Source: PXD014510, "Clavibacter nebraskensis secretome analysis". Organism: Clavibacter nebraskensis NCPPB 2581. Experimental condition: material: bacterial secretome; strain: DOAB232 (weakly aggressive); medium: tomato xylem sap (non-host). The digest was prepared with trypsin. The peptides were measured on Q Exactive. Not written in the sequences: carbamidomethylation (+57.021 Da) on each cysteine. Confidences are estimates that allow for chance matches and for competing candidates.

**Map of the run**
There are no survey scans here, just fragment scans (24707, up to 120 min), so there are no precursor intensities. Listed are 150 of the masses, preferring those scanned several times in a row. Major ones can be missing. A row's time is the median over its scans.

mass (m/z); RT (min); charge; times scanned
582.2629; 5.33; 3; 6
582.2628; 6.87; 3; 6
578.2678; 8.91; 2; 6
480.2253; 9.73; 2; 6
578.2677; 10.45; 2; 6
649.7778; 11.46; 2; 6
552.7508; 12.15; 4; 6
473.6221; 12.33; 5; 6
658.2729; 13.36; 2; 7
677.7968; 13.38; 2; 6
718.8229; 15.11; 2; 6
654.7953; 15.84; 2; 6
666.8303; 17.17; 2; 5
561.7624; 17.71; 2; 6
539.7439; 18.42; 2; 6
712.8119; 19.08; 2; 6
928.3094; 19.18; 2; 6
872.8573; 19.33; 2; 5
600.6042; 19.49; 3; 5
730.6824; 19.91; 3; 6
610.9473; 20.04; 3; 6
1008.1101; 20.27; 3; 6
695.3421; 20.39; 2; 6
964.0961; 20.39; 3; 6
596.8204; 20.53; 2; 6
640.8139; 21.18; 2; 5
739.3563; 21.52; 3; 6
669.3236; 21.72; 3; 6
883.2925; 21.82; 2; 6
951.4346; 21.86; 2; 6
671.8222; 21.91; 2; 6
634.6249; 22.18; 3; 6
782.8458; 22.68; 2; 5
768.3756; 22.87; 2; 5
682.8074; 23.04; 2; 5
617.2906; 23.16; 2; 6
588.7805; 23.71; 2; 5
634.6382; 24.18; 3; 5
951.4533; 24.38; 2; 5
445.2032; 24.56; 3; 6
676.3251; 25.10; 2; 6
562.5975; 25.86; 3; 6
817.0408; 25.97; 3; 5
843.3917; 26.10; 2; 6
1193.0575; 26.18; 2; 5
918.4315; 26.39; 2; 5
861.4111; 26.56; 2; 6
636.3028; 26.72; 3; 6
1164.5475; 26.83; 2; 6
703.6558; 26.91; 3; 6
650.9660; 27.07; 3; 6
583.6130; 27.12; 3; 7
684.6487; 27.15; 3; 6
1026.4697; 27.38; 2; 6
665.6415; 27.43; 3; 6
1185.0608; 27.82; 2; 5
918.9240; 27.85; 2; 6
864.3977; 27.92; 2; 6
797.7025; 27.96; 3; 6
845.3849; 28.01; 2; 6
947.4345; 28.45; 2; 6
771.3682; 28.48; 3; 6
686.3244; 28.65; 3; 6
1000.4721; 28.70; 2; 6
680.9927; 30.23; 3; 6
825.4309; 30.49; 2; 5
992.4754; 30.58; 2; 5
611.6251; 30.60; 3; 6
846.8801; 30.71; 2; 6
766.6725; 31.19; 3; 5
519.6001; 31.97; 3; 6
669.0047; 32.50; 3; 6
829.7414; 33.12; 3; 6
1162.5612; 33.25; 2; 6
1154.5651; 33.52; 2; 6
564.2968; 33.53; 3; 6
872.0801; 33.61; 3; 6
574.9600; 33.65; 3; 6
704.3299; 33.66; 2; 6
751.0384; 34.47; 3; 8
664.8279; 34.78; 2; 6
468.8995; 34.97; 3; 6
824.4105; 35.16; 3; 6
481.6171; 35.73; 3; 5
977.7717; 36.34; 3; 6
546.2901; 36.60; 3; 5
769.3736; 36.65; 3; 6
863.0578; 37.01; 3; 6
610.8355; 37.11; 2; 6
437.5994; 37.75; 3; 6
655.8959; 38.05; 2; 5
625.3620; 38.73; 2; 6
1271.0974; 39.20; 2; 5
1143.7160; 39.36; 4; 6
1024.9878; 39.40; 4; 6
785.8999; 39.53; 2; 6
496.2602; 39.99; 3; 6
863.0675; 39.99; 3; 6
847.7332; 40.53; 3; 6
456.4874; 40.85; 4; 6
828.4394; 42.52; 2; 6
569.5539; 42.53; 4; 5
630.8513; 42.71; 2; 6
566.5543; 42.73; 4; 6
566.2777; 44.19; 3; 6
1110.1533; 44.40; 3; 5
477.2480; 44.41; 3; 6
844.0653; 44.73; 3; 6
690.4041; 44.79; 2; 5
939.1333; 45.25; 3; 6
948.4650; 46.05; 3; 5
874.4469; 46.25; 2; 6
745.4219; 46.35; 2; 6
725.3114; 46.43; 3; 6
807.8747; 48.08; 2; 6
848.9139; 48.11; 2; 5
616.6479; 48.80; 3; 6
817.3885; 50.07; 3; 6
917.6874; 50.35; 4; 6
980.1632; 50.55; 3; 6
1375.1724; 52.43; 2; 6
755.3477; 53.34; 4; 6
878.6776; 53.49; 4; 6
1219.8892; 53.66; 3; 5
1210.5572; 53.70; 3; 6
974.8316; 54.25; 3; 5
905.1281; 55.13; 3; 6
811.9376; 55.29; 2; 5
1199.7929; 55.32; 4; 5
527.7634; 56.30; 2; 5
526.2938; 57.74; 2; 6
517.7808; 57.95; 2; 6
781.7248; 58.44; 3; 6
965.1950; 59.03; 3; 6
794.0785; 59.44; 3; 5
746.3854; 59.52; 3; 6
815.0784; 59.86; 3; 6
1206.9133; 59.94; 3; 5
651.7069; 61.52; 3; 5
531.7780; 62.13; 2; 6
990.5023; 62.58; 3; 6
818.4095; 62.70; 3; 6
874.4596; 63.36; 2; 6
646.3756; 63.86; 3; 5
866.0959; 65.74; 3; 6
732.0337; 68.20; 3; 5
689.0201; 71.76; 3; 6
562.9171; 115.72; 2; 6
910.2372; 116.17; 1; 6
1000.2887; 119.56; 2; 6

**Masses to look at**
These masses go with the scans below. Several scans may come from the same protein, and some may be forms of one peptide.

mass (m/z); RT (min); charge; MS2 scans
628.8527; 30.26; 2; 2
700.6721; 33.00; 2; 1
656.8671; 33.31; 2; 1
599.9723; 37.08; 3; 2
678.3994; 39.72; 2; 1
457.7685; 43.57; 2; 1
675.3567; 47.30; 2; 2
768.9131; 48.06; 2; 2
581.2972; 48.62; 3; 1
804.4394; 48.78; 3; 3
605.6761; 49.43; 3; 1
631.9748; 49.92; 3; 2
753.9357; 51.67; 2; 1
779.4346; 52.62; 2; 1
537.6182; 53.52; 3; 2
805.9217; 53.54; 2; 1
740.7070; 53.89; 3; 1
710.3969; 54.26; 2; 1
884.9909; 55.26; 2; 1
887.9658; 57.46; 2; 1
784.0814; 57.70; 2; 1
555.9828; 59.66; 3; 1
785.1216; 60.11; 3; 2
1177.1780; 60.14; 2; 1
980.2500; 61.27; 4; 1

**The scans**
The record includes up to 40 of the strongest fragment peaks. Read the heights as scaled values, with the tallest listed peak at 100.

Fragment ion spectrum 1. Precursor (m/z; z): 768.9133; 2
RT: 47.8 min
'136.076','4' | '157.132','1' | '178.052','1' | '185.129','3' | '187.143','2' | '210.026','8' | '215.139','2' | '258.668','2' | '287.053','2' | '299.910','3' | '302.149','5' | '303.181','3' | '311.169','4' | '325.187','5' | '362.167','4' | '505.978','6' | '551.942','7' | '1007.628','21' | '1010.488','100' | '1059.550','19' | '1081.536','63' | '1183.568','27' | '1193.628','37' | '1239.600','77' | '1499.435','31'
Hits: {"IALGTAGTYQVTWR": 0.90}
Peak annotations: {"136.076": "Y immonium", "157.132": "a2", "185.129": "b2", "1010.488": "y8", "1081.536": "y9", "1239.600": "y11"}

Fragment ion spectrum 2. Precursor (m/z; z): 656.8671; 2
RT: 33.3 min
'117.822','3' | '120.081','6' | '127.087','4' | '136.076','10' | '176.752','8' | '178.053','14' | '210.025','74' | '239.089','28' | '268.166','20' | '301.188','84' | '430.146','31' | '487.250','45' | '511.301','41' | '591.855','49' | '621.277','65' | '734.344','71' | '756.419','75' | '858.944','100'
Hits: {"ATLAQAGLVGEPGK isolated at M+1": 0.60, "something unlisted": 0.40}
Peak annotations: {"268.166": "b3-H2O", "301.188": "y3", "487.250": "y5", "756.419": "y8"}

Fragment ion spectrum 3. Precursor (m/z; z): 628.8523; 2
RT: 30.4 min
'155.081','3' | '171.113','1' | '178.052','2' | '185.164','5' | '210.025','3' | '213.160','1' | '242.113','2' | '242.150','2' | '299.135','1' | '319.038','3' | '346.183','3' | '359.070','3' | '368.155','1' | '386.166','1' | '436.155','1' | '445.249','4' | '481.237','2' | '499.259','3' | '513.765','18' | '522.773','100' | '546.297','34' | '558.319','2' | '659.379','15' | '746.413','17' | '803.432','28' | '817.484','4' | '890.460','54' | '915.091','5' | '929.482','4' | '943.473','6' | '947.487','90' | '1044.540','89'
Hits: {"LVPGSGSITVNGR": 0.99}
Peak annotations: {"155.081": "int PG", "185.164": "a2", "213.160": "b2", "242.113": "int PGS", "299.135": "int PGSG", "346.183": "y3", "386.166": "int PGSGS", "445.249": "y4", "513.765": "y11-H2O++", "522.773": "y11++", "546.297": "y5", "659.379": "y6", "746.413": "y7", "803.432": "y8", "890.460": "y9", "929.482": "y10-H2O", "947.487": "y10", "1044.540": "y11"}

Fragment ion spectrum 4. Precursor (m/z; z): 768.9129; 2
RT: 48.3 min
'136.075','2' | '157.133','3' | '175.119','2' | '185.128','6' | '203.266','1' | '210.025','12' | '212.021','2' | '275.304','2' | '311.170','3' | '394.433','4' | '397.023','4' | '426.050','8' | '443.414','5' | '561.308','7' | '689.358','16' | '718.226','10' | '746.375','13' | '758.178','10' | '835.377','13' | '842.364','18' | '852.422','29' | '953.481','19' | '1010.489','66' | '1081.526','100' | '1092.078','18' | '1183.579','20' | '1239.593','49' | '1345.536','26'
Same precursor as scan 1. The peaks in common include that scan's b2, y8, y9 and y11.
Hits: {"IALGTAGTYQVTWR": 0.99}
Peak annotations: {"136.075": "Y immonium", "157.133": "a2", "175.119": "y1", "185.128": "b2", "561.308": "y4", "689.358": "y5", "852.422": "y6", "953.481": "y7", "1010.489": "y8", "1081.526": "y9", "1239.593": "y11"}

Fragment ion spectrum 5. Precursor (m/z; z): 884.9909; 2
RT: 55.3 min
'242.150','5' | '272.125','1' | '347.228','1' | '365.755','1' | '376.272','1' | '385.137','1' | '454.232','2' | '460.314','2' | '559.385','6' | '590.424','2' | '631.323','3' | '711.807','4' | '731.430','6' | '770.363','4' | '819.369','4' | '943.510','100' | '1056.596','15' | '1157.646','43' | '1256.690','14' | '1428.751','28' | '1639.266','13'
Hits: {"LQVGDVTLPDGDVLTVK": 0.99}
Peak annotations: {"242.150": "b2", "272.125": "int VGD", "347.228": "y3", "385.137": "int PDGD", "460.314": "y4", "559.385": "y5", "731.430": "y7", "943.510": "y9", "1056.596": "y10", "1157.646": "y11", "1256.690": "y12", "1428.751": "y14"}

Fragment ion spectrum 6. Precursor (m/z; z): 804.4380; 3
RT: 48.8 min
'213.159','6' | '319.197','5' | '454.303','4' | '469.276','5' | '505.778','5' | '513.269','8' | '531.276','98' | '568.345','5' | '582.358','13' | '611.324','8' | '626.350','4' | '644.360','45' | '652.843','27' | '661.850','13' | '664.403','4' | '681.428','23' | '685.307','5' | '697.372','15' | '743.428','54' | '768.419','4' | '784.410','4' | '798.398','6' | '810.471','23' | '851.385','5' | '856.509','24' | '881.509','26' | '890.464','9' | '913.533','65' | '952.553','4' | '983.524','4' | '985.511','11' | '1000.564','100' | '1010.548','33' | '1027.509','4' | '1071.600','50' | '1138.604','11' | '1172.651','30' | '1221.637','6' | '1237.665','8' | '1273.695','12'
Hits: {"IVIQQVEAEQTTASGLVIPDTAK": 0.99}
Peak annotations: {"213.159": "b2", "319.197": "y3", "454.303": "b4", "469.276": "int VIQQ", "513.269": "y5-H2O", "531.276": "y5", "582.358": "b5", "626.350": "y6-H2O", "644.360": "y6", "664.403": "b6-NH3", "681.428": "b6", "743.428": "y7", "810.471": "b7", "856.509": "y8", "881.509": "b8", "913.533": "y9", "1000.564": "y10", "1010.548": "b9", "1071.600": "y11", "1138.604": "b10", "1172.651": "y12", "1221.637": "b11-H2O", "1273.695": "y13"}

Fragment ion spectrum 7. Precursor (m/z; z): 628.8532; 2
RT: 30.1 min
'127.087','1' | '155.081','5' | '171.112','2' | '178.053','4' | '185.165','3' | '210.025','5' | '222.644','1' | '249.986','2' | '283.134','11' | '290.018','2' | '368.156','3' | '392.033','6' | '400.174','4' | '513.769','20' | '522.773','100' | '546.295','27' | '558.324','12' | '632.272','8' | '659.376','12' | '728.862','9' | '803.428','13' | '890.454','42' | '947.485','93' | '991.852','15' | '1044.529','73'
Same precursor as scan 3 and at about the same time. The peaks in common include scan 3's y5, y6, y8, y9, y10, y11 and y11++.
Hits: {"LVPGSGSITVNGR": 0.99}
Peak annotations: {"127.087": "int PG-CO", "155.081": "int PG", "185.165": "a2", "513.769": "y11-H2O++", "522.773": "y11++", "546.295": "y5", "659.376": "y6", "803.428": "y8", "890.454": "y9", "947.485": "y10", "1044.529": "y11"}

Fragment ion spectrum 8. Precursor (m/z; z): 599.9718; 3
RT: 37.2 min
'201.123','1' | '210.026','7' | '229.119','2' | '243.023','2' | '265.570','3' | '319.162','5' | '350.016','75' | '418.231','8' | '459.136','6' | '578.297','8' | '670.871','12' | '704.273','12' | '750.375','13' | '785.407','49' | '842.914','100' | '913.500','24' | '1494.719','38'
Hits: {"IDDNGN[+0.9840]RVPLDVAVGDK": 0.45, "IDDN[+0.9840]GNRVPLDVAVGDK": 0.40, "something unlisted": 0.15}
The site of the modification is ambiguous.
Peak annotations, taking the likeliest candidate: {"201.123": "a2", "229.119": "b2", "319.162": "y3", "418.231": "y4", "670.871": "y13++", "785.407": "y15++", "842.914": "y16++", "913.500": "y9"}

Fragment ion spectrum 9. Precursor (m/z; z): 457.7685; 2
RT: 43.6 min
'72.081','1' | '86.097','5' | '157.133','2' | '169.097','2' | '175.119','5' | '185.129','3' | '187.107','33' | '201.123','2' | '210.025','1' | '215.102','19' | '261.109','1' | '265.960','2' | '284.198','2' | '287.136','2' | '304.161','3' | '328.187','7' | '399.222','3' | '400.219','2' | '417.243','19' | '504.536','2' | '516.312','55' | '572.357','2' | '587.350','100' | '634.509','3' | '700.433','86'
Hits: {"DVLAVIER": 0.99}
Peak annotations: {"72.081": "V immonium", "86.097": "L/I immonium", "157.133": "int LA-CO", "175.119": "y1", "185.129": "int LA", "187.107": "a2", "215.102": "b2", "284.198": "int VLA", "287.136": "y2-NH3", "304.161": "y2", "328.187": "b3", "399.222": "b4", "400.219": "y3-NH3", "417.243": "y3", "516.312": "y4", "587.350": "y5", "700.433": "y6"}

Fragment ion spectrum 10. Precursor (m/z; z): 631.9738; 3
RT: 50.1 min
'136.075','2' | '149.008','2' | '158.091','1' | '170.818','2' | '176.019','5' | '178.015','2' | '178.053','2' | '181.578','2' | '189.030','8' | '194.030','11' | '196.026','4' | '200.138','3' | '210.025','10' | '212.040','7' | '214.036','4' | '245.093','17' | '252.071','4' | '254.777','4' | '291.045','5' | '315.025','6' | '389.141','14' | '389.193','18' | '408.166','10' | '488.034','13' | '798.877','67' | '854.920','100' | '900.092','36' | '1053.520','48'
Hits: unidentified

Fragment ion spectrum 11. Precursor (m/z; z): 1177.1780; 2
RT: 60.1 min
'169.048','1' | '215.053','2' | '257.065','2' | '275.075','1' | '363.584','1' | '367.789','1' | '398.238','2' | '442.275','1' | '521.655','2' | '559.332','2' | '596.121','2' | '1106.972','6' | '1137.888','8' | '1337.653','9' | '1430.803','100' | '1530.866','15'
Hits: {"IVANVVEVVPLDEPLPNLPVAR": 0.60, "something unlisted": 0.40}
Peak annotations: {"398.238": "b4", "442.275": "y4", "1430.803": "y13"}

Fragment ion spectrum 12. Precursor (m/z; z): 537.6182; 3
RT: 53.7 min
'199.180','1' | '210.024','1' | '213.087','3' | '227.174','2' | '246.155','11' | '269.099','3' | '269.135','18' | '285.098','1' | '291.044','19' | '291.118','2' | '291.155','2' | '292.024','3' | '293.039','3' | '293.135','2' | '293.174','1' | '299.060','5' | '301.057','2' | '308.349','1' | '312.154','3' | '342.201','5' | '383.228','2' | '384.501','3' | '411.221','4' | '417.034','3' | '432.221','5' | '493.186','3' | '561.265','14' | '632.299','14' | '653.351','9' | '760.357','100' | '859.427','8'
Hits: {"LLDVPDVVGAAEADAR": 0.99}
Peak annotations: {"199.180": "a2", "213.087": "int PD", "227.174": "b2", "246.155": "y2", "312.154": "int DVP", "342.201": "b3", "411.221": "int VPDV", "432.221": "y4", "561.265": "y5", "632.299": "y6", "653.351": "b6", "760.357": "y8", "859.427": "y9"}

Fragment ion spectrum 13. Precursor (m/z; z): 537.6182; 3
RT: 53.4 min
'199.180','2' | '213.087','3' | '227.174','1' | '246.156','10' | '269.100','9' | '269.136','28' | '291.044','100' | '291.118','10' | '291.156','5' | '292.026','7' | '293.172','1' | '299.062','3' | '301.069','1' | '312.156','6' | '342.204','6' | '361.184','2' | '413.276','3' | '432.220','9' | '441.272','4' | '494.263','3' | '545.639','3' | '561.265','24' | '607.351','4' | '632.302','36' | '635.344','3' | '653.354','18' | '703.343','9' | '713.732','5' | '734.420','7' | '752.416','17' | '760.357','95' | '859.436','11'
Same precursor as scan 12 and at about the same time. Recurring here: scan 12's b3, b6, y2, y4, y5, y6, y8 and y9.
Hits: {"LLDVPDVVGAAEADAR": 0.99}
Peak annotations: {"199.180": "a2", "213.087": "int PD", "227.174": "b2", "246.156": "y2", "312.156": "int DVP", "342.204": "b3", "361.184": "y3", "413.276": "a4", "432.220": "y4", "441.272": "b4", "561.265": "y5", "632.302": "y6", "635.344": "b6-H2O", "653.354": "b6", "703.343": "y7", "734.420": "b7-H2O", "752.416": "b7", "760.357": "y8", "859.436": "y9"}

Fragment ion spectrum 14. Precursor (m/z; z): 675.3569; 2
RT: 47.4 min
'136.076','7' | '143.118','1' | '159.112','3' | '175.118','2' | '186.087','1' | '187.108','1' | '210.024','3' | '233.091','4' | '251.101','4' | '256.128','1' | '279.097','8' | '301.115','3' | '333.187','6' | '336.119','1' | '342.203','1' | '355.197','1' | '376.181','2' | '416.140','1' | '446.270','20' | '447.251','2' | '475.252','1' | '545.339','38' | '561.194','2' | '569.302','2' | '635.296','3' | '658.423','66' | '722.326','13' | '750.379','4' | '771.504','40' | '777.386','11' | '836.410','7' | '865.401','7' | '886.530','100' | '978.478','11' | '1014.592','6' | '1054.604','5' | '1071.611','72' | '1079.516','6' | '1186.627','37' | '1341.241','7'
Hits: {"YDGQDLLVLSAR": 0.99}
Peak annotations: {"136.076": "Y immonium", "175.118": "y1", "186.087": "int GQ", "251.101": "a2", "279.097": "b2", "301.115": "int DGQ", "333.187": "y3", "336.119": "b3", "342.203": "int DLL", "416.140": "int DGQD", "446.270": "y4", "545.339": "y5", "561.194": "b5-H2O", "658.423": "y6", "771.504": "y7", "886.530": "y8", "1014.592": "y9", "1071.611": "y10"}

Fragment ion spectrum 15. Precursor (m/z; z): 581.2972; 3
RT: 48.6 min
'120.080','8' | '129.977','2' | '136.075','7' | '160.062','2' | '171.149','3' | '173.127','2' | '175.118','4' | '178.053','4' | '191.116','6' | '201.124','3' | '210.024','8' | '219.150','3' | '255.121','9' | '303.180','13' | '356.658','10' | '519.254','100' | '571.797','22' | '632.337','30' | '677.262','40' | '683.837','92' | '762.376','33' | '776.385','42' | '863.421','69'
Hits: {"AFTVYPSLSGSISDAAR": 0.90}
Peak annotations: {"120.080": "F immonium", "136.075": "Y immonium", "173.127": "int TV-CO", "175.118": "y1", "191.116": "a2", "201.124": "int TV", "519.254": "y5", "571.797": "y12-H2O++", "632.337": "y6", "762.376": "y15++", "776.385": "y8", "863.421": "y9"}

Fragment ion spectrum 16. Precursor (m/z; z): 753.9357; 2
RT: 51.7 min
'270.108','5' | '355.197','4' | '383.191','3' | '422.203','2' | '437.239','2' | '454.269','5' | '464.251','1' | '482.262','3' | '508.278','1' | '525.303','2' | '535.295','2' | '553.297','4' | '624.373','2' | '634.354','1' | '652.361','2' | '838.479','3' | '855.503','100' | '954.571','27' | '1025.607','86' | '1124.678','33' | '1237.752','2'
Hits: {"GPDLVAVPNVVGLTR": 0.90}
Peak annotations: {"270.108": "b3", "355.197": "a4", "383.191": "b4", "464.251": "b5-H2O", "482.262": "b5", "525.303": "a6", "553.297": "b6", "624.373": "a7", "634.354": "b7-H2O", "652.361": "b7", "838.479": "y8-NH3", "855.503": "y8", "954.571": "y9", "1025.607": "y10", "1124.678": "y11", "1237.752": "y12"}

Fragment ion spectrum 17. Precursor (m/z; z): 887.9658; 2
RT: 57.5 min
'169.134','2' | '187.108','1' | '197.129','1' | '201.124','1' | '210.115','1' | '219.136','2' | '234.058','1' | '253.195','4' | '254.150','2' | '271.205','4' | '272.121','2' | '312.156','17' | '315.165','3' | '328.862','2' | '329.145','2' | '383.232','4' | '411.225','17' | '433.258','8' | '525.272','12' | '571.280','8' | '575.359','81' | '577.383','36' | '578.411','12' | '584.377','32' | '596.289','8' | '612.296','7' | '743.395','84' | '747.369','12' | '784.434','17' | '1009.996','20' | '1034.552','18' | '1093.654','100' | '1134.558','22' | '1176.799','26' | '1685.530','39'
Hits: unassigned

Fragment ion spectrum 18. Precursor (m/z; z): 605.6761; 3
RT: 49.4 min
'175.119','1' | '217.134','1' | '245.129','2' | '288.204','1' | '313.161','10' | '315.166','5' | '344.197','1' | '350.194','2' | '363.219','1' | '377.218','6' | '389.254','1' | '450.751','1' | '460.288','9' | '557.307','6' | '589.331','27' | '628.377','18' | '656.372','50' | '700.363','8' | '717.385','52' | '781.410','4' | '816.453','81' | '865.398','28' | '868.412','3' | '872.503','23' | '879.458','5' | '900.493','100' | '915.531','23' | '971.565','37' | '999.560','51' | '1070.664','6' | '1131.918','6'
Hits: {"TRLEGVPFVVQEATIR": 0.99}
Peak annotations: {"175.119": "y1", "217.134": "int PF-CO", "245.129": "int PF", "288.204": "y2", "344.197": "int VPF", "350.194": "y6-H2O++", "377.218": "b7++", "389.254": "y3", "450.751": "b8++", "460.288": "y4", "557.307": "b5", "589.331": "y5", "628.377": "a6", "656.372": "b6", "700.363": "y6-NH3", "717.385": "y6", "816.453": "y7", "872.503": "a8", "900.493": "b8", "915.531": "y8", "971.565": "a9", "999.560": "b9"}

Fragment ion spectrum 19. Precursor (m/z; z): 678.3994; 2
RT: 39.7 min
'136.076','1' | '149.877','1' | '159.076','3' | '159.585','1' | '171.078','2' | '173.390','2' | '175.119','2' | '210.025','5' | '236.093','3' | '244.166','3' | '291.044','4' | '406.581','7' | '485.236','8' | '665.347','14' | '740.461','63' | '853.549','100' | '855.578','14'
Hits: {"TGSGTVIGGVIVAPK": 0.90}
Peak annotations: {"159.076": "b2", "244.166": "y2", "485.236": "b6-H2O", "740.461": "y8", "853.549": "y9"}

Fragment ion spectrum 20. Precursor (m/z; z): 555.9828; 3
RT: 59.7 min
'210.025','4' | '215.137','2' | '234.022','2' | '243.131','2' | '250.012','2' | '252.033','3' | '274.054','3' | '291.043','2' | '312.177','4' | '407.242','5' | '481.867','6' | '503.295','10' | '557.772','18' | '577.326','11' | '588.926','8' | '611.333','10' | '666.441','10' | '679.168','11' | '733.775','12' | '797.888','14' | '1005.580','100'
Hits: {"ASELIFPLALAVEHR": 0.60, "something unlisted": 0.40}
Peak annotations: {"312.177": "y2", "503.295": "y9++", "611.333": "y5", "1005.580": "y9"}

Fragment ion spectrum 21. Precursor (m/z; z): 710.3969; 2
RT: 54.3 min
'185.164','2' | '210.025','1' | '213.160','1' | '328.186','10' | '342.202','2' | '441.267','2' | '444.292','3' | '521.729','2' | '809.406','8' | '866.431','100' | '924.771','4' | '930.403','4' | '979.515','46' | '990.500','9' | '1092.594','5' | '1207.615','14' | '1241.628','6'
Hits: {"VLDLLGSYDVVAR": 0.99}
Peak annotations: {"185.164": "a2", "213.160": "b2", "328.186": "b3", "342.202": "int LDL", "441.267": "b4", "444.292": "y4", "809.406": "y7", "866.431": "y8", "979.515": "y9", "1092.594": "y10", "1207.615": "y11"}

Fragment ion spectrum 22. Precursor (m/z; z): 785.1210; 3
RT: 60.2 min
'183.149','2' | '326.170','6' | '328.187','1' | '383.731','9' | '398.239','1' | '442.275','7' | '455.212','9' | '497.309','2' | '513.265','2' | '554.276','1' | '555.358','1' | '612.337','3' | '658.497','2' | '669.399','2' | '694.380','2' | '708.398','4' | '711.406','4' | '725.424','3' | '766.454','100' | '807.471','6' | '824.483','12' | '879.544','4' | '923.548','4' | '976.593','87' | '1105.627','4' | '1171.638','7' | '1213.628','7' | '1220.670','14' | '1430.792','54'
Hits: {"IVANVVEVVPLDEPLPNLPVAR": 0.99}
Peak annotations: {"326.170": "int PLD", "328.187": "int VVE", "383.731": "y7++", "398.239": "b4", "442.275": "y4", "455.212": "int PLDE", "497.309": "b5", "555.358": "y5", "669.399": "y6", "708.398": "b7-NH3", "725.424": "b7", "766.454": "y7", "807.471": "b8-NH3", "824.483": "b8", "879.544": "y8", "923.548": "b9", "976.593": "y9", "1105.627": "y10", "1220.670": "y11", "1430.792": "y13"}

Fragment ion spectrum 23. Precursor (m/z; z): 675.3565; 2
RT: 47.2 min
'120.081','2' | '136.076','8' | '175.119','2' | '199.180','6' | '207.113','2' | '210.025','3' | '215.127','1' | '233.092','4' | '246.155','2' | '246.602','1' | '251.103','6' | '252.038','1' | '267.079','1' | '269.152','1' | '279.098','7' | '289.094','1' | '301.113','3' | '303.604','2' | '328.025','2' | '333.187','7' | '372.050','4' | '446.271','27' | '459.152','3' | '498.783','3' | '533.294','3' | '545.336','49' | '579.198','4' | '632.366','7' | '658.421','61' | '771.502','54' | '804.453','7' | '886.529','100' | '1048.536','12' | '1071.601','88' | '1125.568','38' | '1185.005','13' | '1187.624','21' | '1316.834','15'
The same precursor as scan 14 and at about the same time. Recurring here: scan 14's y1, y3, y4, y5, y6, y7, y8 and y10.
Hits: {"YDGQDLLVLSAR": 0.99}
Peak annotations: {"136.076": "Y immonium", "175.119": "y1", "246.155": "y2", "251.103": "a2", "279.098": "b2", "301.113": "int DGQ", "333.187": "y3", "446.271": "y4", "498.783": "y9-H2O++", "545.336": "y5", "579.198": "b5", "658.421": "y6", "771.502": "y7", "886.529": "y8", "1071.601": "y10"}

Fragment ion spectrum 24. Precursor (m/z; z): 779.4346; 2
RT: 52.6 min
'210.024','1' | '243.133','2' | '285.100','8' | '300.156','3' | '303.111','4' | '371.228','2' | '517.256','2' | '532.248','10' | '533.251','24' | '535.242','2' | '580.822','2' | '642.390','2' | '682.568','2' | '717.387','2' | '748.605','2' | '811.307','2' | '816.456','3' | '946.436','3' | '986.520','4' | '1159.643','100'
Relative to scan 18, the neutral mass is about 257.15 Da lighter. The peaks in common include that scan's y6 and y7. Moved by the same mass: that scan's b5 to 300.156 (b3 here).
Hits: {"LEGVPFVVQEATIR": 0.90}
Peak annotations: {"243.133": "b2", "300.156": "b3", "717.387": "y6", "816.456": "y7", "1159.643": "y10"}

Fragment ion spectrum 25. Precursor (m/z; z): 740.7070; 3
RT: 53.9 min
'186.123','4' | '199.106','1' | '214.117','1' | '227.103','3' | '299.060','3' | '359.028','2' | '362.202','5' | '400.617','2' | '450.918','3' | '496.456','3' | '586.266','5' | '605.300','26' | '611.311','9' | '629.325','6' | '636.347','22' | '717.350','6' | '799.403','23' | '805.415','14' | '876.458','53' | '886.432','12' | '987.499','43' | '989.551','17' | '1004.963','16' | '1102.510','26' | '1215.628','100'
Hits: {"NVTSNIFTQPEIATVGWSQK": 0.90}
Peak annotations: {"186.123": "a2", "199.106": "int PE-CO", "214.117": "b2", "227.103": "int PE", "362.202": "y3", "605.300": "y5", "611.311": "b6-H2O", "629.325": "b6", "805.415": "y7", "876.458": "y8", "987.499": "b9-H2O", "989.551": "y9", "1215.628": "y11"}

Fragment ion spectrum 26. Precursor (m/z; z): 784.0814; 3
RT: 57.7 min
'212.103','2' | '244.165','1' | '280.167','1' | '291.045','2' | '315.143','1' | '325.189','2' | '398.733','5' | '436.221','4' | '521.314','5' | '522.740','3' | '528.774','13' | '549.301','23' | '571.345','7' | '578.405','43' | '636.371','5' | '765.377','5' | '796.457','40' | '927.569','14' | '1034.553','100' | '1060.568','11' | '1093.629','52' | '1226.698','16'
Hits: none found

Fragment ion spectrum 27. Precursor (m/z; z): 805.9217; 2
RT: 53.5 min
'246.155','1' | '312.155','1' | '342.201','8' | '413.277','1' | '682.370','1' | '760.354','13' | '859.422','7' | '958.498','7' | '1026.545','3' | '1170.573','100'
The same neutral mass as scan 12, at another charge and at about the same time. Recurring here: that scan's b3, y2, y8 and y9.
Hits: {"LLDVPDVVGAAEADAR": 0.90}
Peak annotations: {"246.155": "y2", "312.155": "int DVP", "342.201": "b3", "760.354": "y8", "859.422": "y9", "958.498": "y10", "1170.573": "y12"}

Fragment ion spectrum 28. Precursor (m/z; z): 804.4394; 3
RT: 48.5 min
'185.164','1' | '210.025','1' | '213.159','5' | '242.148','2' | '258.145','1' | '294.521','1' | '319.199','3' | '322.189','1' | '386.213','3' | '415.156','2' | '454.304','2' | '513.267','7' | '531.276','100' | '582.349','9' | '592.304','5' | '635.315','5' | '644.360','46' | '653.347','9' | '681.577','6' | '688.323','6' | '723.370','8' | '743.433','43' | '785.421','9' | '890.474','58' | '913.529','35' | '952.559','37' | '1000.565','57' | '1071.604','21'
The same precursor as scan 6 and at about the same time. The peaks in common include that scan's b4, y3, y5, y6, y7, y9, y10 and y11.
Hits: {"IVIQQVEAEQTTASGLVIPDTAK": 0.90}
Peak annotations: {"185.164": "a2", "213.159": "b2", "242.148": "int IQ", "258.145": "int SGL", "319.199": "y3", "454.304": "b4", "513.267": "y5-H2O", "531.276": "y5", "644.360": "y6", "743.433": "y7", "913.529": "y9", "1000.565": "y10", "1071.604": "y11"}

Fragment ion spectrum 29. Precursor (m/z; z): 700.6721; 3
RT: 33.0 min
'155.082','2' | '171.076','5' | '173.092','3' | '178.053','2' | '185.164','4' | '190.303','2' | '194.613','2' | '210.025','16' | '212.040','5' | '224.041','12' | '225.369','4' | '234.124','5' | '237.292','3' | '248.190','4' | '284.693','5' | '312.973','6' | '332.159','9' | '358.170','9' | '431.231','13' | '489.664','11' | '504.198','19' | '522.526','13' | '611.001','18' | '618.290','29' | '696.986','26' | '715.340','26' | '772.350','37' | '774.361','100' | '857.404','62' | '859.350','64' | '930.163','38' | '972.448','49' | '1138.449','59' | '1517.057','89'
Hits: unassigned

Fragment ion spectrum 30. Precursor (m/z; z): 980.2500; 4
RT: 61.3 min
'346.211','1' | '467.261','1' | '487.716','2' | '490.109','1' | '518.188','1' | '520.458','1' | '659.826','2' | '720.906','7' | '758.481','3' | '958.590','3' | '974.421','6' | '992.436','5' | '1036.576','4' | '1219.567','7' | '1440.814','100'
Hits: {"QYGDAAEGTVVQVLDSSGAPVAAQYPEQQTVTLVVAAGK": 0.60, "something unlisted": 0.40}
Peak annotations: {"346.211": "y4", "467.261": "int PVAAQ", "518.188": "b5-NH3", "720.906": "y14++", "758.481": "y8", "958.590": "y10", "974.421": "b10-H2O", "992.436": "b10", "1219.567": "b12", "1440.814": "y14"}

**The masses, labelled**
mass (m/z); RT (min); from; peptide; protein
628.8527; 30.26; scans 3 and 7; LVPGSGSITVNGR; rpsI
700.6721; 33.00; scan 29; unlabelled; -
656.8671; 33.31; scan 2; ATLAQAGLVGEPGK isolated at M+1 (uncertain); pknE, if the peptide is right
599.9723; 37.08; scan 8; IDDNGN[+0.9840]RVPLDVAVGDK (site uncertain); groES
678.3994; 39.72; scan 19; TGSGTVIGGVIVAPK; lpdA
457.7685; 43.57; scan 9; DVLAVIER; groES
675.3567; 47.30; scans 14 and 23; YDGQDLLVLSAR; groES
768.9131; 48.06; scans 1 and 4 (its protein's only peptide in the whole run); IALGTAGTYQVTWR; Copper resistance protein (A0AAI8ZIT0) (rests on one peptide)
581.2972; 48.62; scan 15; AFTVYPSLSGSISDAAR; lpdA
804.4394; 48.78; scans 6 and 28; IVIQQVEAEQTTASGLVIPDTAK; groES
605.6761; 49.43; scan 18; TRLEGVPFVVQEATIR; pknE
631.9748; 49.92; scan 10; unlabelled; -
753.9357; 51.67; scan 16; GPDLVAVPNVVGLTR; pknE
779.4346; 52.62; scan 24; LEGVPFVVQEATIR; pknE
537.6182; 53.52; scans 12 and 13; LLDVPDVVGAAEADAR; pknE
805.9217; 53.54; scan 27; LLDVPDVVGAAEADAR; pknE
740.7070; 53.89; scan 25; NVTSNIFTQPEIATVGWSQK; lpdA
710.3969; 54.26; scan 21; VLDLLGSYDVVAR; rpsI
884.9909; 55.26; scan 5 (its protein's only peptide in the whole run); LQVGDVTLPDGDVLTVK; pipA (rests on one peptide)
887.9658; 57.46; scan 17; unlabelled; -
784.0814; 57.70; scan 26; unlabelled; -
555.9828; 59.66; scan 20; ASELIFPLALAVEHR (uncertain); lpdA, if the peptide is right
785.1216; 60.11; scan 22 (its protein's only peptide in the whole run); IVANVVEVVPLDEPLPNLPVAR; araA (rests on one peptide)
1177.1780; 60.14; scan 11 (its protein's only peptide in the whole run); IVANVVEVVPLDEPLPNLPVAR (uncertain); araA, if the peptide is right (rests on one peptide)
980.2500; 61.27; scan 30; QYGDAAEGTVVQVLDSSGAPVAAQYPEQQTVTLVVAAGK (uncertain); pknE, if the peptide is right

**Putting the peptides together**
- Scans 3, 7 and 21: 2 peptides of Small ribosomal subunit protein uS9 (rpsI, A0AAI8ZK72). These scans cover residues 51-63 and 84-96 of its 161 residues.
- Scans 6, 8, 9, 14, 23 and 28: 4 peptides of Co-chaperonin GroES (groES, A0AAI8ZK14). These scans cover residues 12-34, 50-66 and 79-98 of its 98 residues.
- Scans 12, 13, 16, 18, 24 and 27: 4 peptides of non-specific serine/threonine protein kinase (pknE, A0AAI8ZIU4). These scans cover residues 441-472 and 580-594 of its 649 residues. Scans 2 and 30 may belong here too.
- Scans 15, 19 and 25: 3 peptides of NAD(P)H dehydrogenase (quinone) (lpdA, A0AAI9EJY7). These scans cover residues 362-381, 419-433 and 457-473 of its 479 residues. Scan 20 may belong here too.